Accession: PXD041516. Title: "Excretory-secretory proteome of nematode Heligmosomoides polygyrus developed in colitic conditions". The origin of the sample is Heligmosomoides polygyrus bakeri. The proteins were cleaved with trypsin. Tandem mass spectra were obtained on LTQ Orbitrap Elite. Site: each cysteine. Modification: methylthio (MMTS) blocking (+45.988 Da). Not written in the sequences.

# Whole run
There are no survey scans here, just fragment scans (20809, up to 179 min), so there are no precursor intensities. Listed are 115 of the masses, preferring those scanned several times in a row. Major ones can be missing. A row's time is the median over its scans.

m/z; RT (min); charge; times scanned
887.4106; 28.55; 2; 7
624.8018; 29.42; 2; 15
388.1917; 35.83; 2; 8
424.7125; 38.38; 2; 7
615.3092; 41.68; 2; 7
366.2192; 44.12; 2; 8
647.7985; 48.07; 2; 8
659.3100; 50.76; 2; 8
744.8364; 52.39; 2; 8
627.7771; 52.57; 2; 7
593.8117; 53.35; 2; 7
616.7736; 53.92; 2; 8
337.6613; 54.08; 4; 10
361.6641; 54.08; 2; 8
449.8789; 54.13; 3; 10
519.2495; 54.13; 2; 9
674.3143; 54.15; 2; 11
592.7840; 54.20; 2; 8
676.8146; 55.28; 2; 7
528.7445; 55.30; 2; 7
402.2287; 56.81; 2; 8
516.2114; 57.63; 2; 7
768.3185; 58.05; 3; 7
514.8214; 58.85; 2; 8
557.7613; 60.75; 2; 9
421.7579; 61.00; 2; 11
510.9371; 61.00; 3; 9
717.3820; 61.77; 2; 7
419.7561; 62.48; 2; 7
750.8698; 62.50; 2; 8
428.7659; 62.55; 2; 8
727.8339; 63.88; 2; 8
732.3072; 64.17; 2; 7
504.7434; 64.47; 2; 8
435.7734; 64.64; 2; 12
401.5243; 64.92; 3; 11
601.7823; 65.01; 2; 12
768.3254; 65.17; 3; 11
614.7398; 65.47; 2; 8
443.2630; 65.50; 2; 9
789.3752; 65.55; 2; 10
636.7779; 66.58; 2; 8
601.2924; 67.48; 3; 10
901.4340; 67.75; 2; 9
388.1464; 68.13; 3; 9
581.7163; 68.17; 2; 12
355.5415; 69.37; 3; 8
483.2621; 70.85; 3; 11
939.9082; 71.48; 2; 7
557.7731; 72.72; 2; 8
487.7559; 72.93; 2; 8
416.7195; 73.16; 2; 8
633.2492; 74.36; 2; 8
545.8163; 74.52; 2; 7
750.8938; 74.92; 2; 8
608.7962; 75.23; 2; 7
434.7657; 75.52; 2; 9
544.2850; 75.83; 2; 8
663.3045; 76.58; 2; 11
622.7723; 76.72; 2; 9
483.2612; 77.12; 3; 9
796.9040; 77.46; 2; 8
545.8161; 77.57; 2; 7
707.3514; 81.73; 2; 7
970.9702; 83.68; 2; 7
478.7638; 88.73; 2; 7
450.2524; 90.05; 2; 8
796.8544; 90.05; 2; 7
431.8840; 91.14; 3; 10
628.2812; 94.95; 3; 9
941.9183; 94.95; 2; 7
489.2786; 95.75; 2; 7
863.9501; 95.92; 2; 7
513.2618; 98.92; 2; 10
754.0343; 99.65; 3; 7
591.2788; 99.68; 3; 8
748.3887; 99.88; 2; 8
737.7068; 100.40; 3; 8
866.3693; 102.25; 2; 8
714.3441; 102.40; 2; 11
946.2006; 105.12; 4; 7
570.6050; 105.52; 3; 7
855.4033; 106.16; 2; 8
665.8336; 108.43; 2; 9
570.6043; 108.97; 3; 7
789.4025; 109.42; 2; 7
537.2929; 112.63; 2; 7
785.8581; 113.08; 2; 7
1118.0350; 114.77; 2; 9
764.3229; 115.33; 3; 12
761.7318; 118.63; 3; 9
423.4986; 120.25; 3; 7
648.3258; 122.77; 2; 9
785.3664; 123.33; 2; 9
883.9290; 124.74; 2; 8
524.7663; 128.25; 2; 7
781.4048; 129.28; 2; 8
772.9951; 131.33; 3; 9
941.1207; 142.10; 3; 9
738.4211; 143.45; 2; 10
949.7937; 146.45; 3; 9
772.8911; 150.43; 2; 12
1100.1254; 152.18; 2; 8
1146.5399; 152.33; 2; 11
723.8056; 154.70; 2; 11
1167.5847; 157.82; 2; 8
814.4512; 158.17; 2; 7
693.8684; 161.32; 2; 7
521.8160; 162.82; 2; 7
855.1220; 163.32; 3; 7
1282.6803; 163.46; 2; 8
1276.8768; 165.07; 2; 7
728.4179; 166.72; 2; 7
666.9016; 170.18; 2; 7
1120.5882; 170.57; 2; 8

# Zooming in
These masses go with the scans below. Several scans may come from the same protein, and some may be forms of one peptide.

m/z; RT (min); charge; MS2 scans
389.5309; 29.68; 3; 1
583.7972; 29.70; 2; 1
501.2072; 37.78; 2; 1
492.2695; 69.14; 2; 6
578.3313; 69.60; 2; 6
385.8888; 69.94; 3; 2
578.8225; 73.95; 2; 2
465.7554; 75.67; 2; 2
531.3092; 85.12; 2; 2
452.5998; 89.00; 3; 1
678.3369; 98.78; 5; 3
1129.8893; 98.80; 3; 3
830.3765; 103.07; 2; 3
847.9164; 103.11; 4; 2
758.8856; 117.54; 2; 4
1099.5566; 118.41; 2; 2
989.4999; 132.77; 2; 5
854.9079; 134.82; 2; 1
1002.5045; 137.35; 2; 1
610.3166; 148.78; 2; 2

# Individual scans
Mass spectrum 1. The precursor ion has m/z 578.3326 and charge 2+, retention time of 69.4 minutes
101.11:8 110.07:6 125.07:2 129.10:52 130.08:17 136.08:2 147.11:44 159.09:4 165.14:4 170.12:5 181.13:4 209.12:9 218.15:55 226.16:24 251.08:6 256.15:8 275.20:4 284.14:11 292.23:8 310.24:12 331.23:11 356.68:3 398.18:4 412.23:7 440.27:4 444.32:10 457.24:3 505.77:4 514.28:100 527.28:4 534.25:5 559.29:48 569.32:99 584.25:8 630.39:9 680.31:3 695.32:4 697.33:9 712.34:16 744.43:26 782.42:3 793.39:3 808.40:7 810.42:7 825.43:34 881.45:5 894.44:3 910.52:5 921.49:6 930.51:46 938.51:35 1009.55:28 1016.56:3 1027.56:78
What it could be:
1. KPWNGELLAK 0.90
Fragment annotation: 147.11 = y1; 218.15 = y2; 331.23 = y3; 444.32 = y4; 630.39 = y6; 744.43 = y7; 930.51 = y8; 1027.56 = y9; 514.28 = y9(2+); 226.16 = b2; 412.23 = b3; 712.34 = b6; 356.68 = b6(2+); 825.43 = b7; 938.51 = b8; 1009.55 = b9; 129.10 = y1-H2O; 457.24 = y8-NH3(2+); 505.77 = y9-NH3(2+); 695.32 = b6-NH3; 808.40 = b7-NH3; 921.49 = b8-NH3; 101.11 = a1; 910.52 = a8; 569.32 = p-H2O(2+); 256.15 = internal PW-CO; 284.14 = internal PW; 398.18 = internal PWN; 584.25 = internal PWNGE; 697.33 = internal PWNGEL

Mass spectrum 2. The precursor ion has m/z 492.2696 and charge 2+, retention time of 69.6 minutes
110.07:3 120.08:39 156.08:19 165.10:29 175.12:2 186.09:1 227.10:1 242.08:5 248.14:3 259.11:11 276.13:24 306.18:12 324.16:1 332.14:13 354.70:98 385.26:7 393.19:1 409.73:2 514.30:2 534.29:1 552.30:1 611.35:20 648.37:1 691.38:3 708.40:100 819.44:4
What it could be:
1. FQPPEPIR 0.90
Fragment annotation: 175.12 = y1; 385.26 = y3; 514.30 = y4; 611.35 = y5; 306.18 = y5(2+); 708.40 = y6; 354.70 = y6(2+); 276.13 = b2; 691.38 = y6-NH3; 819.44 = y7-NH3; 409.73 = y7-H2O(2+); 259.11 = b2-NH3; 248.14 = a2; 227.10 = internal PE; 324.16 = internal PPE; 534.29 = internal PPEPI; 120.08 = immonium F

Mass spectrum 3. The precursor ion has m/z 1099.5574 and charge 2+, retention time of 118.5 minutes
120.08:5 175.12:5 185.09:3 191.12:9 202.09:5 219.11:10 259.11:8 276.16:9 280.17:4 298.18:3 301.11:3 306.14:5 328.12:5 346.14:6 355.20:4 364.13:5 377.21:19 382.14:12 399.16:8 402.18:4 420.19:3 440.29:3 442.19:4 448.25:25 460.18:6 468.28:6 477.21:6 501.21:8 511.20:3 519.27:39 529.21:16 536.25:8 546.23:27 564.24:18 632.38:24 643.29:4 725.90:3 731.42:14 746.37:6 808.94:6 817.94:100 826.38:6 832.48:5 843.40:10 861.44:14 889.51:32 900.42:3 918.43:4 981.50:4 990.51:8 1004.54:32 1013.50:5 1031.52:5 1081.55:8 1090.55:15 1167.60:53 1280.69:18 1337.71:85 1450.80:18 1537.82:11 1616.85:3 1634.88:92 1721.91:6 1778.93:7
What it could be:
1. AFSNGSPSLGLYDGTVLAATTR 0.99
Fragment annotation: 175.12 = y1; 377.21 = y3; 448.25 = y4; 632.38 = y6; 889.51 = y9; 1004.54 = y10; 1167.60 = y11; 1280.69 = y12; 1337.71 = y13; 1450.80 = y14; 725.90 = y14(2+); 1537.82 = y15; 1634.88 = y16; 817.94 = y16(2+); 1721.91 = y17; 1778.93 = y18; 990.51 = y20(2+); 219.11 = b2; 306.14 = b3; 420.19 = b4; 477.21 = b5; 564.24 = b6; 918.43 = b10; 1031.52 = b11; 1616.85 = y16-H2O; 808.94 = y16-H2O(2+); 981.50 = y20-H2O(2+); 402.18 = b4-H2O; 460.18 = b5-NH3; 546.23 = b6-H2O; 643.29 = b7-H2O; 843.40 = b9-H2O; 900.42 = b10-H2O; 1013.50 = b11-H2O; 191.12 = a2; 536.25 = a6; 1090.55 = p-H2O(2+); 185.09 = internal SP; 259.11 = internal SNG; 280.17 = internal PSL-H2O; 298.18 = internal PSL; 346.14 = internal SNGS; 355.20 = internal PSLG; 468.28 = internal PSLGL; 120.08 = immonium F

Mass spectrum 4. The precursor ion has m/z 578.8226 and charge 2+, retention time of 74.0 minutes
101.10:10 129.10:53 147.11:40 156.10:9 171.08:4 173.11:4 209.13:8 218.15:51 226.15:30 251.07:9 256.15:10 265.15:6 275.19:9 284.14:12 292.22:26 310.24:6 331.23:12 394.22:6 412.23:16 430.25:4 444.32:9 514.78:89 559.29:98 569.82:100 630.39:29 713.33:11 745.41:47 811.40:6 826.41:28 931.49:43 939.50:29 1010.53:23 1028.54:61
Relative to scan 1, this peptide measures about 0.98 Da heavier. Shared peaks include that scan's b2, b3, y1, y2, y3, y4 and y6. Shifted by that mass: that scan's b6 to 713.33, b7 to 826.41, b8 to 939.50, b9 to 1010.53, y7 to 745.41.
What it could be:
1. KPWN(+0.98)GELLAK 0.99
Fragment annotation: 147.11 = y1; 218.15 = y2; 331.23 = y3; 444.32 = y4; 630.39 = y6; 745.41 = y7; 931.49 = y8; 1028.54 = y9; 514.78 = y9(2+); 226.15 = b2; 412.23 = b3; 713.33 = b6; 826.41 = b7; 939.50 = b8; 1010.53 = b9; 129.10 = y1-H2O; 209.13 = b2-NH3; 394.22 = b3-H2O; 569.82 = p-H2O(2+); 256.15 = internal PW-CO; 284.14 = internal PW

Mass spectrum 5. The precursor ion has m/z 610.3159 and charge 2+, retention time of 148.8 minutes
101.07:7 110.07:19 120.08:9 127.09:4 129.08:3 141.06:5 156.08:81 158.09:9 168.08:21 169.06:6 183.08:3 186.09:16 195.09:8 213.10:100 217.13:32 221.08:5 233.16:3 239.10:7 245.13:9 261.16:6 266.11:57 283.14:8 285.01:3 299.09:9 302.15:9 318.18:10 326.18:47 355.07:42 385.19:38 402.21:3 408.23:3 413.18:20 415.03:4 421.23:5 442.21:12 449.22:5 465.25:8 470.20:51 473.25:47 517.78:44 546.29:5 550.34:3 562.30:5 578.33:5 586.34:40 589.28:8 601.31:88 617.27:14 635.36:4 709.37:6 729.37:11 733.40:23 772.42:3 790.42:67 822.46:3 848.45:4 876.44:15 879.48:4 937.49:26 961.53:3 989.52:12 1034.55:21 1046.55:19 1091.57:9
What it could be:
1. QGPFGFLFLGH 0.99
Fragment annotation: 156.08 = y1; 213.10 = y2; 326.18 = y3; 473.25 = y4; 586.34 = y5; 733.40 = y6; 790.42 = y7; 937.49 = y8; 1034.55 = y9; 517.78 = y9(2+); 1091.57 = y10; 546.29 = y10(2+); 186.09 = b2; 283.14 = b3; 195.09 = y2-H2O; 168.08 = b2-H2O; 169.06 = b2-NH3; 266.11 = b3-NH3; 413.18 = b4-NH3; 470.20 = b5-NH3; 617.27 = b6-NH3; 729.37 = b7-H2O; 876.44 = b8-H2O; 989.52 = b9-H2O; 1046.55 = b10-H2O; 101.07 = a1; 158.09 = a2; 601.31 = p-H2O(2+); 217.13 = internal PF-CO; 233.16 = internal FL-CO; 245.13 = internal PF; 261.16 = internal FL; 302.15 = internal GPF; 318.18 = internal GFL; 408.23 = internal FLF; 449.22 = internal PFGF; 465.25 = internal FGFL; 562.30 = internal PFGFL; 709.37 = internal PFGFLF; 110.07 = immonium H; 120.08 = immonium F

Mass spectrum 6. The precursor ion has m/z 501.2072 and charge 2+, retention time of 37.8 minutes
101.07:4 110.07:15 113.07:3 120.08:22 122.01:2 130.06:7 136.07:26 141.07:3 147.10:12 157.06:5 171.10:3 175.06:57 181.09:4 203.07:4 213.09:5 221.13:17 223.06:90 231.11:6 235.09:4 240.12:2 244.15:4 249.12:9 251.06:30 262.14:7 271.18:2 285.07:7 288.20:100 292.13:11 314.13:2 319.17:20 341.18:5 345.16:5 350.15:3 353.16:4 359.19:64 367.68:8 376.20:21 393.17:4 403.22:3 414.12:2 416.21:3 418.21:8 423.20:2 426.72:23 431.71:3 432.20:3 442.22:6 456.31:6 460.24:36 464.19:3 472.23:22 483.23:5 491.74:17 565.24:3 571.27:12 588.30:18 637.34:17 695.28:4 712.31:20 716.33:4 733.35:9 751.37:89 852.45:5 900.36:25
What it could be:
1. TCYQTPDK 0.99
Fragment annotation: 262.14 = y2; 359.19 = y3; 460.24 = y4; 588.30 = y5; 751.37 = y6; 900.36 = y7; 414.12 = b3; 341.18 = y3-H2O; 571.27 = y5-NH3; 733.35 = y6-H2O; 223.06 = a2; 292.13 = internal YQ; 101.07 = immonium Q; 136.07 = immonium Y

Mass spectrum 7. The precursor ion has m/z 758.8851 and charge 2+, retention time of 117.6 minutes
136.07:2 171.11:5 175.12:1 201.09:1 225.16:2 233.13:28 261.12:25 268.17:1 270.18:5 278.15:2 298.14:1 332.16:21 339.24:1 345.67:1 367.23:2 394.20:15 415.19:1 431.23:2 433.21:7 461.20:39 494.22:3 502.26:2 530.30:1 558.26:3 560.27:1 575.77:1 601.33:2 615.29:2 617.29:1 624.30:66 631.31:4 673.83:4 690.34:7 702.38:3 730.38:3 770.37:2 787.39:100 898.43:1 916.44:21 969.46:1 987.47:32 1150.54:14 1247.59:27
What it could be:
1. LGVPYAEPPVGCLR 0.99
Fragment annotation: 175.12 = y1; 494.22 = y4; 690.34 = y6; 787.39 = y7; 394.20 = y7(2+); 916.44 = y8; 987.47 = y9; 1150.54 = y10; 575.77 = y10(2+); 1247.59 = y11; 624.30 = y11(2+); 673.83 = y12(2+); 171.11 = b2; 270.18 = b3; 367.23 = b4; 530.30 = b5; 601.33 = b6; 730.38 = b7; 770.37 = y7-NH3; 898.43 = y8-H2O; 969.46 = y9-H2O; 615.29 = y11-H2O(2+); 339.24 = a4; 702.38 = a7; 233.13 = internal PY-CO; 261.12 = internal PY; 298.14 = internal AEP; 332.16 = internal PYA; 431.23 = internal VPYA; 461.20 = internal PYAE; 558.26 = internal PYAEP; 136.07 = immonium Y

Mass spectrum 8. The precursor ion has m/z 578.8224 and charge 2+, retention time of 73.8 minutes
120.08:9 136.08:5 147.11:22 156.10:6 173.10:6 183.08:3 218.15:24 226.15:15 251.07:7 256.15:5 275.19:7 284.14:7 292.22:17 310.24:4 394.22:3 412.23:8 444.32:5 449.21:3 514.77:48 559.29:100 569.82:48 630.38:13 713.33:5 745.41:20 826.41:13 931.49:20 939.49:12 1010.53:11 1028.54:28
Same precursor as scan 4 and at about the same time. The peaks in common include that scan's y1, y2, y4, y6, y7, y8, y9 and y9(2+).
What it could be:
1. KPWN(+0.98)GELLAK 0.99
Fragment annotation: 147.11 = y1; 218.15 = y2; 444.32 = y4; 630.38 = y6; 745.41 = y7; 931.49 = y8; 1028.54 = y9; 514.77 = y9(2+); 226.15 = b2; 412.23 = b3; 713.33 = b6; 826.41 = b7; 939.49 = b8; 1010.53 = b9; 394.22 = b3-H2O; 569.82 = p-H2O(2+); 284.14 = internal PW

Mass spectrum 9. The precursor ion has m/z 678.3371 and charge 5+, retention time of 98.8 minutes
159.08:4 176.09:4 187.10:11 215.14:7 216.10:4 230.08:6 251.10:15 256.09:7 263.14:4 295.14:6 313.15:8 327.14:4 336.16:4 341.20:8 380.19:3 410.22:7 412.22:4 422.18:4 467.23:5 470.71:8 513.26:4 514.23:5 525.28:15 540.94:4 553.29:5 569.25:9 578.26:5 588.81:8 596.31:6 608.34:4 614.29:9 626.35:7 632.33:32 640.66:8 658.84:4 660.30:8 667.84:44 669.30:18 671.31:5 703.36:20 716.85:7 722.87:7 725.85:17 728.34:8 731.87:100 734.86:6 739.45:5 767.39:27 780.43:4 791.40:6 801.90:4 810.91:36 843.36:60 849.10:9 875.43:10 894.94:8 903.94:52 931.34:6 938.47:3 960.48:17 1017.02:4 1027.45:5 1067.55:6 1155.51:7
What it could be:
1. HIESFGGDPSQVTLIGESAGAASATSHLAAPGSHK 0.99
Fragment annotation: 525.28 = y5; 263.14 = y5(2+); 780.43 = y8; 553.29 = y11(2+); 588.81 = y12(2+); 632.33 = y13(2+); 667.84 = y14(2+); 703.36 = y15(2+); 731.87 = y16(2+); 767.39 = y17(2+); 810.91 = y18(2+); 540.94 = y18(3+); 875.43 = y19(2+); 903.94 = y20(2+); 960.48 = y21(2+); 640.66 = y21(3+); 1017.02 = y22(2+); 1067.55 = y23(2+); 849.10 = y27(3+); 380.19 = b3; 467.23 = b4; 614.29 = b5; 671.31 = b6; 336.16 = b6(2+); 728.34 = b7; 843.36 = b8; 422.18 = b8(2+); 470.71 = b9(2+); 1027.45 = b10; 1155.51 = b11; 578.26 = b11(2+); 734.86 = b14(2+); 791.40 = b15(2+); 410.22 = y4-H2O; 658.84 = y14-H2O(2+); 722.87 = y16-H2O(2+); 801.90 = y18-H2O(2+); 894.94 = y20-H2O(2+); 569.25 = b11-H2O(2+); 725.85 = b14-H2O(2+); 159.08 = internal SA; 216.10 = internal SQ; 230.08 = internal GGD; 313.15 = internal PSQ; 412.22 = internal PSQV; 626.35 = internal PSQVTL

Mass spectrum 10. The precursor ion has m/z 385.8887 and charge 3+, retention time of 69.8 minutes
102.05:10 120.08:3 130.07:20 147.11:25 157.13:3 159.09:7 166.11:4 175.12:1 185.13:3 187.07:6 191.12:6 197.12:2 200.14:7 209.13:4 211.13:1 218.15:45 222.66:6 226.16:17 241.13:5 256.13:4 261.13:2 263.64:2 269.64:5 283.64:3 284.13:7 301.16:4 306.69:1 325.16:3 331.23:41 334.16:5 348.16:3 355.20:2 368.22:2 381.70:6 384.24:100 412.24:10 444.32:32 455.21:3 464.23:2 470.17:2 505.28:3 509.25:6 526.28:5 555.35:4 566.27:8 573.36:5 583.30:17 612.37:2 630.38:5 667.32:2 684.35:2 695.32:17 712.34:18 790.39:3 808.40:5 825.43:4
The same neutral mass as scan 1, at another charge and at about the same time. Shared peaks include that scan's b3, b6, b7, y1, y2, y3, y4 and y6.
What it could be:
1. KPWNGELLAK 0.99
Fragment annotation: 147.11 = y1; 218.15 = y2; 331.23 = y3; 444.32 = y4; 222.66 = y4(2+); 573.36 = y5; 630.38 = y6; 226.16 = b2; 412.24 = b3; 526.28 = b4; 263.64 = b4(2+); 583.30 = b5; 712.34 = b6; 825.43 = b7; 505.28 = b9(2+); 555.35 = y5-H2O; 612.37 = y6-H2O; 306.69 = y6-H2O(2+); 209.13 = b2-NH3; 509.25 = b4-NH3; 566.27 = b5-NH3; 283.64 = b5-NH3(2+); 695.32 = b6-NH3; 348.16 = b6-NH3(2+); 808.40 = b7-NH3; 684.35 = a6; 185.13 = internal LA; 455.21 = internal PWNG; 102.05 = immonium E

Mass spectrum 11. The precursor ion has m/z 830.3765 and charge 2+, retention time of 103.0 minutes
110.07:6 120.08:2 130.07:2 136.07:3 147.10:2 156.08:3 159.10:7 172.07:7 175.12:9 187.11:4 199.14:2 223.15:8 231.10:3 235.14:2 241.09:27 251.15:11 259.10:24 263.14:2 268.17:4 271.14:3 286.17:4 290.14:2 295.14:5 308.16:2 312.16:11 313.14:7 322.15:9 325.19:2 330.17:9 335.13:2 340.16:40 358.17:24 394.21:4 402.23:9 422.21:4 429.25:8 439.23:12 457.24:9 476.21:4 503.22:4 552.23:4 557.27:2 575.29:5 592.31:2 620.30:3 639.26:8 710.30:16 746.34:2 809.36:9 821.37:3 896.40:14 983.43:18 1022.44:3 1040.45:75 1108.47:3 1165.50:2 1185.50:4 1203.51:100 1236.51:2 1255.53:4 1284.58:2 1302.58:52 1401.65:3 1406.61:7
What it could be:
1. GNSVVYGSSVASCLDR 0.99
Fragment annotation: 175.12 = y1; 552.23 = y4; 639.26 = y5; 710.30 = y6; 809.36 = y7; 896.40 = y8; 983.43 = y9; 1040.45 = y10; 1203.51 = y11; 1302.58 = y12; 1401.65 = y13; 172.07 = b2; 259.10 = b3; 358.17 = b4; 457.24 = b5; 620.30 = b6; 1022.44 = y10-H2O; 1185.50 = y11-H2O; 1284.58 = y12-H2O; 241.09 = b3-H2O; 340.16 = b4-H2O; 439.23 = b5-H2O; 746.34 = b8-H2O; 330.17 = a4; 429.25 = a5; 592.31 = a6; 821.37 = p-H2O(2+); 187.11 = internal SV; 199.14 = internal VV; 235.14 = internal VY-CO; 263.14 = internal VY; 268.17 = internal SVV-H2O; 286.17 = internal SVV; 136.07 = immonium Y

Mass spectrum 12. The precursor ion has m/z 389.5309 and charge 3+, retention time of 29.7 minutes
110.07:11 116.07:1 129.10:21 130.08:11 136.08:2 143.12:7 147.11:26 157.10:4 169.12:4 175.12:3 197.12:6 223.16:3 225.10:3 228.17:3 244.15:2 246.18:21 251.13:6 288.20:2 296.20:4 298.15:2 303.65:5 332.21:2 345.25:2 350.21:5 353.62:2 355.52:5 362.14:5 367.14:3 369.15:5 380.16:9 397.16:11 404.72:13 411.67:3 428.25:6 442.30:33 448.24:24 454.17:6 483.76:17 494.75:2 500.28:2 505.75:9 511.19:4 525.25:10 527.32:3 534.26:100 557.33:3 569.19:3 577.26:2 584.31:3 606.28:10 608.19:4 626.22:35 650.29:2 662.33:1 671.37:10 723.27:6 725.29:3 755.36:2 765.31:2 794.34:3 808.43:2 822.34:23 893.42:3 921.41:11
What it could be:
1. VGDSHNDPVVK 0.99
Fragment annotation: 147.11 = y1; 246.18 = y2; 345.25 = y3; 442.30 = y4; 557.33 = y5; 671.37 = y6; 808.43 = y7; 404.72 = y7(2+); 448.24 = y8(2+); 505.75 = y9(2+); 534.26 = y10(2+); 157.10 = b2; 725.29 = b7; 822.34 = b8; 411.67 = b8(2+); 921.41 = b9; 228.17 = y2-H2O; 525.25 = y10-H2O(2+); 129.10 = a2; 794.34 = a8; 225.10 = internal SH; 296.20 = internal PVV; 454.17 = internal DSHN; 110.07 = immonium H

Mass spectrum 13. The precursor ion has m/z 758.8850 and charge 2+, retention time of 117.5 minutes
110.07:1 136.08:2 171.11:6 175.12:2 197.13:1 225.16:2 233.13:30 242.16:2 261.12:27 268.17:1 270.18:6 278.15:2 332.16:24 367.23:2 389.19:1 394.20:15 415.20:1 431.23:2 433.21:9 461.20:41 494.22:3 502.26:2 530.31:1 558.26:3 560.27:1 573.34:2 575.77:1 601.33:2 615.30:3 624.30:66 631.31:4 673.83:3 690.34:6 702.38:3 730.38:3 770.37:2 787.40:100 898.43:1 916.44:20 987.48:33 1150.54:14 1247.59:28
Same precursor as scan 7 and at about the same time. The peaks in common include scan 7's y7(2+), y8, y9, y10, y10(2+), y11, y11(2+) and y12(2+).
What it could be:
1. LGVPYAEPPVGCLR 0.99
Fragment annotation: 175.12 = y1; 494.22 = y4; 690.34 = y6; 787.40 = y7; 394.20 = y7(2+); 916.44 = y8; 987.48 = y9; 1150.54 = y10; 575.77 = y10(2+); 1247.59 = y11; 624.30 = y11(2+); 673.83 = y12(2+); 171.11 = b2; 270.18 = b3; 367.23 = b4; 601.33 = b6; 730.38 = b7; 770.37 = y7-NH3; 898.43 = y8-H2O; 615.30 = y11-H2O(2+); 702.38 = a7; 197.13 = internal VP; 233.13 = internal PY-CO; 261.12 = internal PY; 332.16 = internal PYA; 431.23 = internal VPYA; 461.20 = internal PYAE; 558.26 = internal PYAEP; 136.08 = immonium Y

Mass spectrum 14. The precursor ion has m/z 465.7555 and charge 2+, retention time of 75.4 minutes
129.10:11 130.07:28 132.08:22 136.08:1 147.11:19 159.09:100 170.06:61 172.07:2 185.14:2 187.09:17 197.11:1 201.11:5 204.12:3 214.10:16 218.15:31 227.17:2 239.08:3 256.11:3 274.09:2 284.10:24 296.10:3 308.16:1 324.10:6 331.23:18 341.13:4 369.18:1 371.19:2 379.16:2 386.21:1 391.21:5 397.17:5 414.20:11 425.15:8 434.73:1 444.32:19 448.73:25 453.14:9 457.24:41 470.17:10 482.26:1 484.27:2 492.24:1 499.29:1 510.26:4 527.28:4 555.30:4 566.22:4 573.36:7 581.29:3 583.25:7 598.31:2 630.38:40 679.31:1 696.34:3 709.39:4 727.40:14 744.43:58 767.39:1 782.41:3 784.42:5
Compared with scan 10, the neutral mass is about 225.15 Da lighter. The peaks in common include scan 10's y1, y2, y3, y4, y5 and y6.
What it could be:
1. WNGELLAK 0.99
Fragment annotation: 147.11 = y1; 218.15 = y2; 331.23 = y3; 444.32 = y4; 573.36 = y5; 630.38 = y6; 744.43 = y7; 129.10 = y1-H2O; 727.40 = y7-NH3; 284.10 = b2-NH3; 470.17 = b4-NH3; 583.25 = b5-NH3; 696.34 = b6-NH3; 457.24 = p-NH3(2+); 172.07 = internal NG; 414.20 = internal NGEL; 159.09 = immonium W

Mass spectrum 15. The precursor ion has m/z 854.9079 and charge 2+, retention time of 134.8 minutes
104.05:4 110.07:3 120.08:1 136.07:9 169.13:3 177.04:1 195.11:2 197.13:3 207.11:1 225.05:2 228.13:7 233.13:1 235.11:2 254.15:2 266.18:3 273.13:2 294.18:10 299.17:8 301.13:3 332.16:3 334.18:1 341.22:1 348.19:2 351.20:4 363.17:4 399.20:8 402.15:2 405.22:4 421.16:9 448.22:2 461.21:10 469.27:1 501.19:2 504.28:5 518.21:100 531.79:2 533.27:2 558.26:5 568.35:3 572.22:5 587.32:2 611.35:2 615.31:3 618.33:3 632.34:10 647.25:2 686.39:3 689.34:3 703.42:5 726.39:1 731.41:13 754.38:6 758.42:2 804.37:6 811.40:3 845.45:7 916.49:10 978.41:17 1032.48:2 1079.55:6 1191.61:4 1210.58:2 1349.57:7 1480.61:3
What it could be:
1. VQAYLGVPYAEPPVGC 0.90
Fragment annotation: 421.16 = y4; 518.21 = y5; 647.25 = y6; 978.41 = y9; 228.13 = b2; 299.17 = b3; 632.34 = b6; 731.41 = b7; 1191.61 = b11; 615.31 = b6-NH3; 703.42 = a7; 169.13 = internal VP-CO; 195.11 = internal PP; 197.13 = internal VP; 207.11 = internal AY-CO; 235.11 = internal AY; 294.18 = internal PPV; 332.16 = internal PYA; 334.18 = internal YLG; 348.19 = internal AYL; 351.20 = internal PPVG; 363.17 = internal QAY; 136.07 = immonium Y

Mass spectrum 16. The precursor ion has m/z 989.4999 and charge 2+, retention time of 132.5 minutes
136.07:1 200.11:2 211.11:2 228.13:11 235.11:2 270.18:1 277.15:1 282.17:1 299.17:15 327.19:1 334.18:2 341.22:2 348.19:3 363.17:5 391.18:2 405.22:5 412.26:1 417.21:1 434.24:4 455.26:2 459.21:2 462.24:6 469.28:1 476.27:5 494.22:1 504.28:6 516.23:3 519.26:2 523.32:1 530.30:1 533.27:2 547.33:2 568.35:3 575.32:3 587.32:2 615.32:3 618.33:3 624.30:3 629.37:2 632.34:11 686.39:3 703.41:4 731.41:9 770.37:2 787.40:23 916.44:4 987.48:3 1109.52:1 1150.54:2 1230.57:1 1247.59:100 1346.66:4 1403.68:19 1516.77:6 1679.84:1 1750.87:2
Relative to scan 15, this peptide measures about 269.18 Da heavier. Shared peaks include scan 15's b2, b3, b6 and b7. Moved by the same mass: that scan's y5 to 787.40 (y7 here), y6 to 916.44 (y8 here), y9 to 1247.59 (y11 here).
What it could be:
1. VQAYLGVPYAEPPVGCLR 0.99
Fragment annotation: 494.22 = y4; 787.40 = y7; 916.44 = y8; 987.48 = y9; 1150.54 = y10; 1247.59 = y11; 624.30 = y11(2+); 1346.66 = y12; 1403.68 = y13; 1516.77 = y14; 1679.84 = y15; 1750.87 = y16; 228.13 = b2; 299.17 = b3; 462.24 = b4; 575.32 = b5; 632.34 = b6; 731.41 = b7; 770.37 = y7-NH3; 1230.57 = y11-NH3; 615.32 = b6-NH3; 434.24 = a4; 547.33 = a5; 703.41 = a7; 235.11 = internal AY; 270.18 = internal LGV; 277.15 = internal YL; 334.18 = internal YLG; 348.19 = internal AYL; 363.17 = internal QAY; 417.21 = internal GVPY; 516.23 = internal PVGCL; 136.07 = immonium Y

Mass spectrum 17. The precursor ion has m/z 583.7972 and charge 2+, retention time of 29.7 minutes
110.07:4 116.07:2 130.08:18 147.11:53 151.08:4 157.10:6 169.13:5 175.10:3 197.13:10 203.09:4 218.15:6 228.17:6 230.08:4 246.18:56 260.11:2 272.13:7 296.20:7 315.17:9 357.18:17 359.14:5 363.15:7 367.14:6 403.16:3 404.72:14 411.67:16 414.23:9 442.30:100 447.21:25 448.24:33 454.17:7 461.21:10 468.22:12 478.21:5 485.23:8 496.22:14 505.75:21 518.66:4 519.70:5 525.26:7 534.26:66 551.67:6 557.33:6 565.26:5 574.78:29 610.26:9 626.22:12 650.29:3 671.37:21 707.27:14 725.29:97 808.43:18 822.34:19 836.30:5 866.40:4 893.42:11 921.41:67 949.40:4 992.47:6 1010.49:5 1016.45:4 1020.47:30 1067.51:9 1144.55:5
The same neutral mass as scan 12, at another charge and at about the same time. Recurring here: scan 12's y4, y5, y6, y7, y7(2+), y8(2+), y9(2+) and y10(2+).
What it could be:
1. VGDSHNDPVVK 0.90
Fragment annotation: 147.11 = y1; 246.18 = y2; 442.30 = y4; 557.33 = y5; 671.37 = y6; 808.43 = y7; 404.72 = y7(2+); 448.24 = y8(2+); 1010.49 = y9; 505.75 = y9(2+); 1067.51 = y10; 534.26 = y10(2+); 157.10 = b2; 496.22 = b5; 610.26 = b6; 725.29 = b7; 363.15 = b7(2+); 822.34 = b8; 411.67 = b8(2+); 921.41 = b9; 461.21 = b9(2+); 1020.47 = b10; 130.08 = y1-NH3; 228.17 = y2-H2O; 992.47 = y9-H2O; 525.26 = y10-H2O(2+); 478.21 = b5-H2O; 707.27 = b7-H2O; 403.16 = b8-NH3(2+); 468.22 = a5; 893.42 = a9; 574.78 = p-H2O(2+); 197.13 = internal PV; 230.08 = internal ND; 296.20 = internal PVV; 367.14 = internal HND; 454.17 = internal DSHN; 110.07 = immonium H

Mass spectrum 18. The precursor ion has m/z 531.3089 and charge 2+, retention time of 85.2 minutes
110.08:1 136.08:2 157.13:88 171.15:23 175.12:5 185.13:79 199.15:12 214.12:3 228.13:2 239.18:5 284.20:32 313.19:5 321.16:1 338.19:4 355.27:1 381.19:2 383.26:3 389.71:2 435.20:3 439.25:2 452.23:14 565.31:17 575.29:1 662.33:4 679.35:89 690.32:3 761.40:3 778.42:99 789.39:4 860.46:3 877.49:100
What it could be:
1. AIVVNINYR 0.99
Fragment annotation: 175.12 = y1; 338.19 = y2; 452.23 = y3; 565.31 = y4; 679.35 = y5; 778.42 = y6; 389.71 = y6(2+); 877.49 = y7; 439.25 = y7(2+); 185.13 = b2; 284.20 = b3; 383.26 = b4; 321.16 = y2-NH3; 435.20 = y3-NH3; 662.33 = y5-NH3; 761.40 = y6-NH3; 860.46 = y7-NH3; 157.13 = a2; 355.27 = a4; 171.15 = internal VV-CO; 199.15 = internal VV; 228.13 = internal NI; 313.19 = internal VVN; 136.08 = immonium Y

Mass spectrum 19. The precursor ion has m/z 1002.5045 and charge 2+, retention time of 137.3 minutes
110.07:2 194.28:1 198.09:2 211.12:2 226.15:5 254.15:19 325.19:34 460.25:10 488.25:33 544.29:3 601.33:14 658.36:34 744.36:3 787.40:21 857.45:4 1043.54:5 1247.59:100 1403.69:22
What it could be:
1. (+26.02)-VQAYLGVPYAEPPVGCLR 0.40
Fragment annotation: 787.40 = y7; 1247.59 = y11; 1403.69 = y13; 254.15 = b2; 325.19 = b3; 488.25 = b4; 601.33 = b5; 658.36 = b6; 226.15 = a2

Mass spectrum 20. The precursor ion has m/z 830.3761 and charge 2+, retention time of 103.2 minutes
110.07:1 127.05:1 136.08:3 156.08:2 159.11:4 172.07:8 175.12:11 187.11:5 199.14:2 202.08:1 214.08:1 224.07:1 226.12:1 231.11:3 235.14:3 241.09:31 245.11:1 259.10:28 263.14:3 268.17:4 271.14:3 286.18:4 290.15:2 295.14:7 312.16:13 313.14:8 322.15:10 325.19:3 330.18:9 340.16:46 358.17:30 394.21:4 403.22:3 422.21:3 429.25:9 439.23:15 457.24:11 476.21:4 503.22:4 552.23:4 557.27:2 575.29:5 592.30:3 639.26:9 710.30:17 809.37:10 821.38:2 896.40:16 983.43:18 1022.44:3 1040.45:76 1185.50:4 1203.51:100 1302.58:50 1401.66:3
Same precursor as scan 11 and at about the same time. Shared peaks include that scan's y6, y7, y8, y9, y10, y11, y12 and y13.
What it could be:
1. GNSVVYGSSVASCLDR 0.99
Fragment annotation: 175.12 = y1; 290.15 = y2; 552.23 = y4; 639.26 = y5; 710.30 = y6; 809.37 = y7; 896.40 = y8; 983.43 = y9; 1040.45 = y10; 1203.51 = y11; 1302.58 = y12; 1401.66 = y13; 172.07 = b2; 259.10 = b3; 358.17 = b4; 457.24 = b5; 1022.44 = y10-H2O; 1185.50 = y11-H2O; 241.09 = b3-H2O; 340.16 = b4-H2O; 439.23 = b5-H2O; 231.11 = a3; 330.18 = a4; 429.25 = a5; 821.38 = p-H2O(2+); 187.11 = internal SV; 199.14 = internal VV; 202.08 = internal NS; 235.14 = internal VY-CO; 263.14 = internal VY; 268.17 = internal SVV-H2O; 286.18 = internal SVV; 136.08 = immonium Y

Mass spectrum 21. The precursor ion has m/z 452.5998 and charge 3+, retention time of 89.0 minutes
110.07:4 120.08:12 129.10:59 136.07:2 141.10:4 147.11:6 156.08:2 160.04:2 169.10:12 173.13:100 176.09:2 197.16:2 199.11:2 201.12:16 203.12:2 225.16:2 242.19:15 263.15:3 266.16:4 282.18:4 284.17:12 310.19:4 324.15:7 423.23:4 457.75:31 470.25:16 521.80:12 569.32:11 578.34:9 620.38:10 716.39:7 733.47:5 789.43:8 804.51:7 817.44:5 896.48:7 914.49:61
What it could be:
1. SILKPTFVWHK 0.99
Fragment annotation: 147.11 = y1; 284.17 = y2; 470.25 = y3; 569.32 = y4; 716.39 = y5; 817.44 = y6; 914.49 = y7; 457.75 = y7(2+); 521.80 = y8(2+); 578.34 = y9(2+); 201.12 = b2; 129.10 = y1-H2O; 266.16 = y2-H2O; 896.48 = y7-H2O; 173.13 = a2; 199.11 = internal PT; 242.19 = internal LK; 324.15 = internal WH; 110.07 = immonium H; 120.08 = immonium F

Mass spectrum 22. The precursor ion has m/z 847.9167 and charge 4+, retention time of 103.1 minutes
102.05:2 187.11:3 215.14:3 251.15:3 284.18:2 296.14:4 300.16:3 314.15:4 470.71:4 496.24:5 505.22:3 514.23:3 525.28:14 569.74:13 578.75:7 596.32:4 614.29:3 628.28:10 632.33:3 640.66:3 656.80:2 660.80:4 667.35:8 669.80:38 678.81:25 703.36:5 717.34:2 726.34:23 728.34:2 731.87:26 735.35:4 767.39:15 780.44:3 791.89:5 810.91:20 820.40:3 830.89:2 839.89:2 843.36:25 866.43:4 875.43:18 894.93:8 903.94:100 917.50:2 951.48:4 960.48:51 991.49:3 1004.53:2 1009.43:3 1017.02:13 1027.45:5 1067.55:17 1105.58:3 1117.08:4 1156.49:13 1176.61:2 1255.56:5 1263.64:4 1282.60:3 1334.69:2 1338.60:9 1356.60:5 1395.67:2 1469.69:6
Compared with scan 9, this peptide measures about 0.99 Da heavier. Shared peaks include scan 9's y17(2+), y18(2+), y19(2+), y20(2+), y21(2+), y21(3+), y22(2+) and y23(2+). Moved by the same mass, divided by the ion's charge: scan 9's b11 to 1156.49, b11(2+) to 578.75, b14(2+) to 735.35, b15(2+) to 791.89.
What it could be:
1. HIESFGGDPSQ(+0.98)VTLIGESAGAASATSHLAAPGSHK 0.99
Fragment annotation: 525.28 = y5; 596.32 = y6; 667.35 = y7; 780.44 = y8; 917.50 = y9; 1004.53 = y10; 1105.58 = y11; 1176.61 = y12; 1263.64 = y13; 632.33 = y13(2+); 1334.69 = y14; 703.36 = y15(2+); 731.87 = y16(2+); 767.39 = y17(2+); 810.91 = y18(2+); 875.43 = y19(2+); 903.94 = y20(2+); 960.48 = y21(2+); 640.66 = y21(3+); 1017.02 = y22(2+); 1067.55 = y23(2+); 1117.08 = y24(2+); 251.15 = b2; 614.29 = b5; 728.34 = b7; 843.36 = b8; 470.71 = b9(2+); 1027.45 = b10; 514.23 = b10(2+); 1156.49 = b11; 578.75 = b11(2+); 1255.56 = b12; 628.28 = b12(2+); 1356.60 = b13; 678.81 = b13(2+); 1469.69 = b14; 735.35 = b14(2+); 791.89 = b15(2+); 820.40 = b16(2+); 866.43 = y19-H2O(2+); 894.93 = y20-H2O(2+); 951.48 = y21-H2O(2+); 1009.43 = b10-H2O; 505.22 = b10-H2O(2+); 569.74 = b11-H2O(2+); 1338.60 = b13-H2O; 669.80 = b13-H2O(2+); 726.34 = b14-H2O(2+); 215.14 = internal TL; 300.16 = internal IGE; 102.05 = immonium E

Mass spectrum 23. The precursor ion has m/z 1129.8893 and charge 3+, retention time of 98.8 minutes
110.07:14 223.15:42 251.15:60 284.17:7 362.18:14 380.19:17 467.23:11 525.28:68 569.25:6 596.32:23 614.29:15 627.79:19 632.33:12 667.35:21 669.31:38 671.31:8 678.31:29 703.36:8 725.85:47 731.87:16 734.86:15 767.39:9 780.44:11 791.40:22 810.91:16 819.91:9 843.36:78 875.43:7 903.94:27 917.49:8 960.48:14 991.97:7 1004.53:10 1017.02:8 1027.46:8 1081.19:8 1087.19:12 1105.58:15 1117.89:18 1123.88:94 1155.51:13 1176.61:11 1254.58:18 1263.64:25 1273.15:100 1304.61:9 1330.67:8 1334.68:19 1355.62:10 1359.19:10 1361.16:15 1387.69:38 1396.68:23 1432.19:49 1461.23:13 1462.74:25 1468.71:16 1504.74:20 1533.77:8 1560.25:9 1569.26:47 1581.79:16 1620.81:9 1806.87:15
Same neutral mass as scan 9, at another charge and at about the same time. Shared peaks include scan 9's y15(2+), y16(2+), y17(2+), y18(2+), y19(2+), y20(2+), y21(2+) and y22(2+).
What it could be:
1. HIESFGGDPSQVTLIGESAGAASATSHLAAPGSHK 0.99
Fragment annotation: 284.17 = y2; 525.28 = y5; 596.32 = y6; 667.35 = y7; 780.44 = y8; 917.49 = y9; 1004.53 = y10; 1105.58 = y11; 1176.61 = y12; 1263.64 = y13; 632.33 = y13(2+); 1334.68 = y14; 703.36 = y15(2+); 1462.74 = y16; 731.87 = y16(2+); 1533.77 = y17; 767.39 = y17(2+); 1620.81 = y18; 810.91 = y18(2+); 875.43 = y19(2+); 1806.87 = y20; 903.94 = y20(2+); 960.48 = y21(2+); 1017.02 = y22(2+); 1273.15 = y27(2+); 1330.67 = y28(2+); 1359.19 = y29(2+); 1387.69 = y30(2+); 1461.23 = y31(2+); 1504.74 = y32(2+); 1569.26 = y33(2+); 251.15 = b2; 380.19 = b3; 467.23 = b4; 614.29 = b5; 671.31 = b6; 843.36 = b8; 1027.46 = b10; 1155.51 = b11; 1254.58 = b12; 627.79 = b12(2+); 1355.62 = b13; 678.31 = b13(2+); 1468.71 = b14; 734.86 = b14(2+); 1581.79 = b15; 791.40 = b15(2+); 819.91 = b16(2+); 991.97 = b20(2+); 1304.61 = b27(2+); 1361.16 = b28(2+); 1396.68 = b29(2+); 1432.19 = b30(2+); 1560.25 = y33-H2O(2+); 362.18 = b3-H2O; 569.25 = b11-H2O(2+); 669.31 = b13-H2O(2+); 725.85 = b14-H2O(2+); 223.15 = a2; 1123.88 = p-H2O(3+); 110.07 = immonium H

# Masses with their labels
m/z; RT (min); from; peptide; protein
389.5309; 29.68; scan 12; VGDSHNDPVVK; ACE-1
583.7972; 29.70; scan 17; VGDSHNDPVVK; ACE-1
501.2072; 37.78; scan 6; TCYQTPDK; ACE-1
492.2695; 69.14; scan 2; FQPPEPIR; ACE-1
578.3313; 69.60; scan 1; KPWNGELLAK; ACE-1
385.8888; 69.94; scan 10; KPWNGELLAK; ACE-1
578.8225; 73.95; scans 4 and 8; KPWN(+0.98)GELLAK; ACE-1
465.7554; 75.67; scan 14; WNGELLAK; ACE-1
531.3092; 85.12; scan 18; AIVVNINYR; ACE-1
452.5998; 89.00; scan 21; SILKPTFVWHK; Immunoglobulin I-set domain protein (A0A183G385)
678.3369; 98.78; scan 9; HIESFGGDPSQVTLIGESAGAASATSHLAAPGSHK; ACE-1
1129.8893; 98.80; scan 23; HIESFGGDPSQVTLIGESAGAASATSHLAAPGSHK; ACE-1
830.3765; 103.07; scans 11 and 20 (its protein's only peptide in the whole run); GNSVVYGSSVASCLDR; Sushi domain-containing protein (A0A183GV89) (rests on one peptide)
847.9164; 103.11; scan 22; HIESFGGDPSQ(+0.98)VTLIGESAGAASATSHLAAPGSHK; ACE-1
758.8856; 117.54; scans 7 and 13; LGVPYAEPPVGCLR; ACE-1
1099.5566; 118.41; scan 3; AFSNGSPSLGLYDGTVLAATTR; ACE-1
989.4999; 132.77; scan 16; VQAYLGVPYAEPPVGCLR; ACE-1
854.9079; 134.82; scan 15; VQAYLGVPYAEPPVGC; ACE-1
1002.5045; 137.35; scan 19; (+26.02)-VQAYLGVPYAEPPVGCLR (only a guess); ACE-1, if the peptide is right
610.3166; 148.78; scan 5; QGPFGFLFLGH; ACE-1

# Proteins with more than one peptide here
- Scans 1, 2, 3, 4, 5, 6, 7, 8, 9, 10, 12, 13, 14, 15, 16, 17, 18, 22 and 23: 12 peptides of Carboxylic ester hydrolase (ACE-1, F6LW93). These scans cover residues 20-30, 48-83, 88-95, 139-180 and 203-237 of its 580 residues. Scan 19 may belong here too.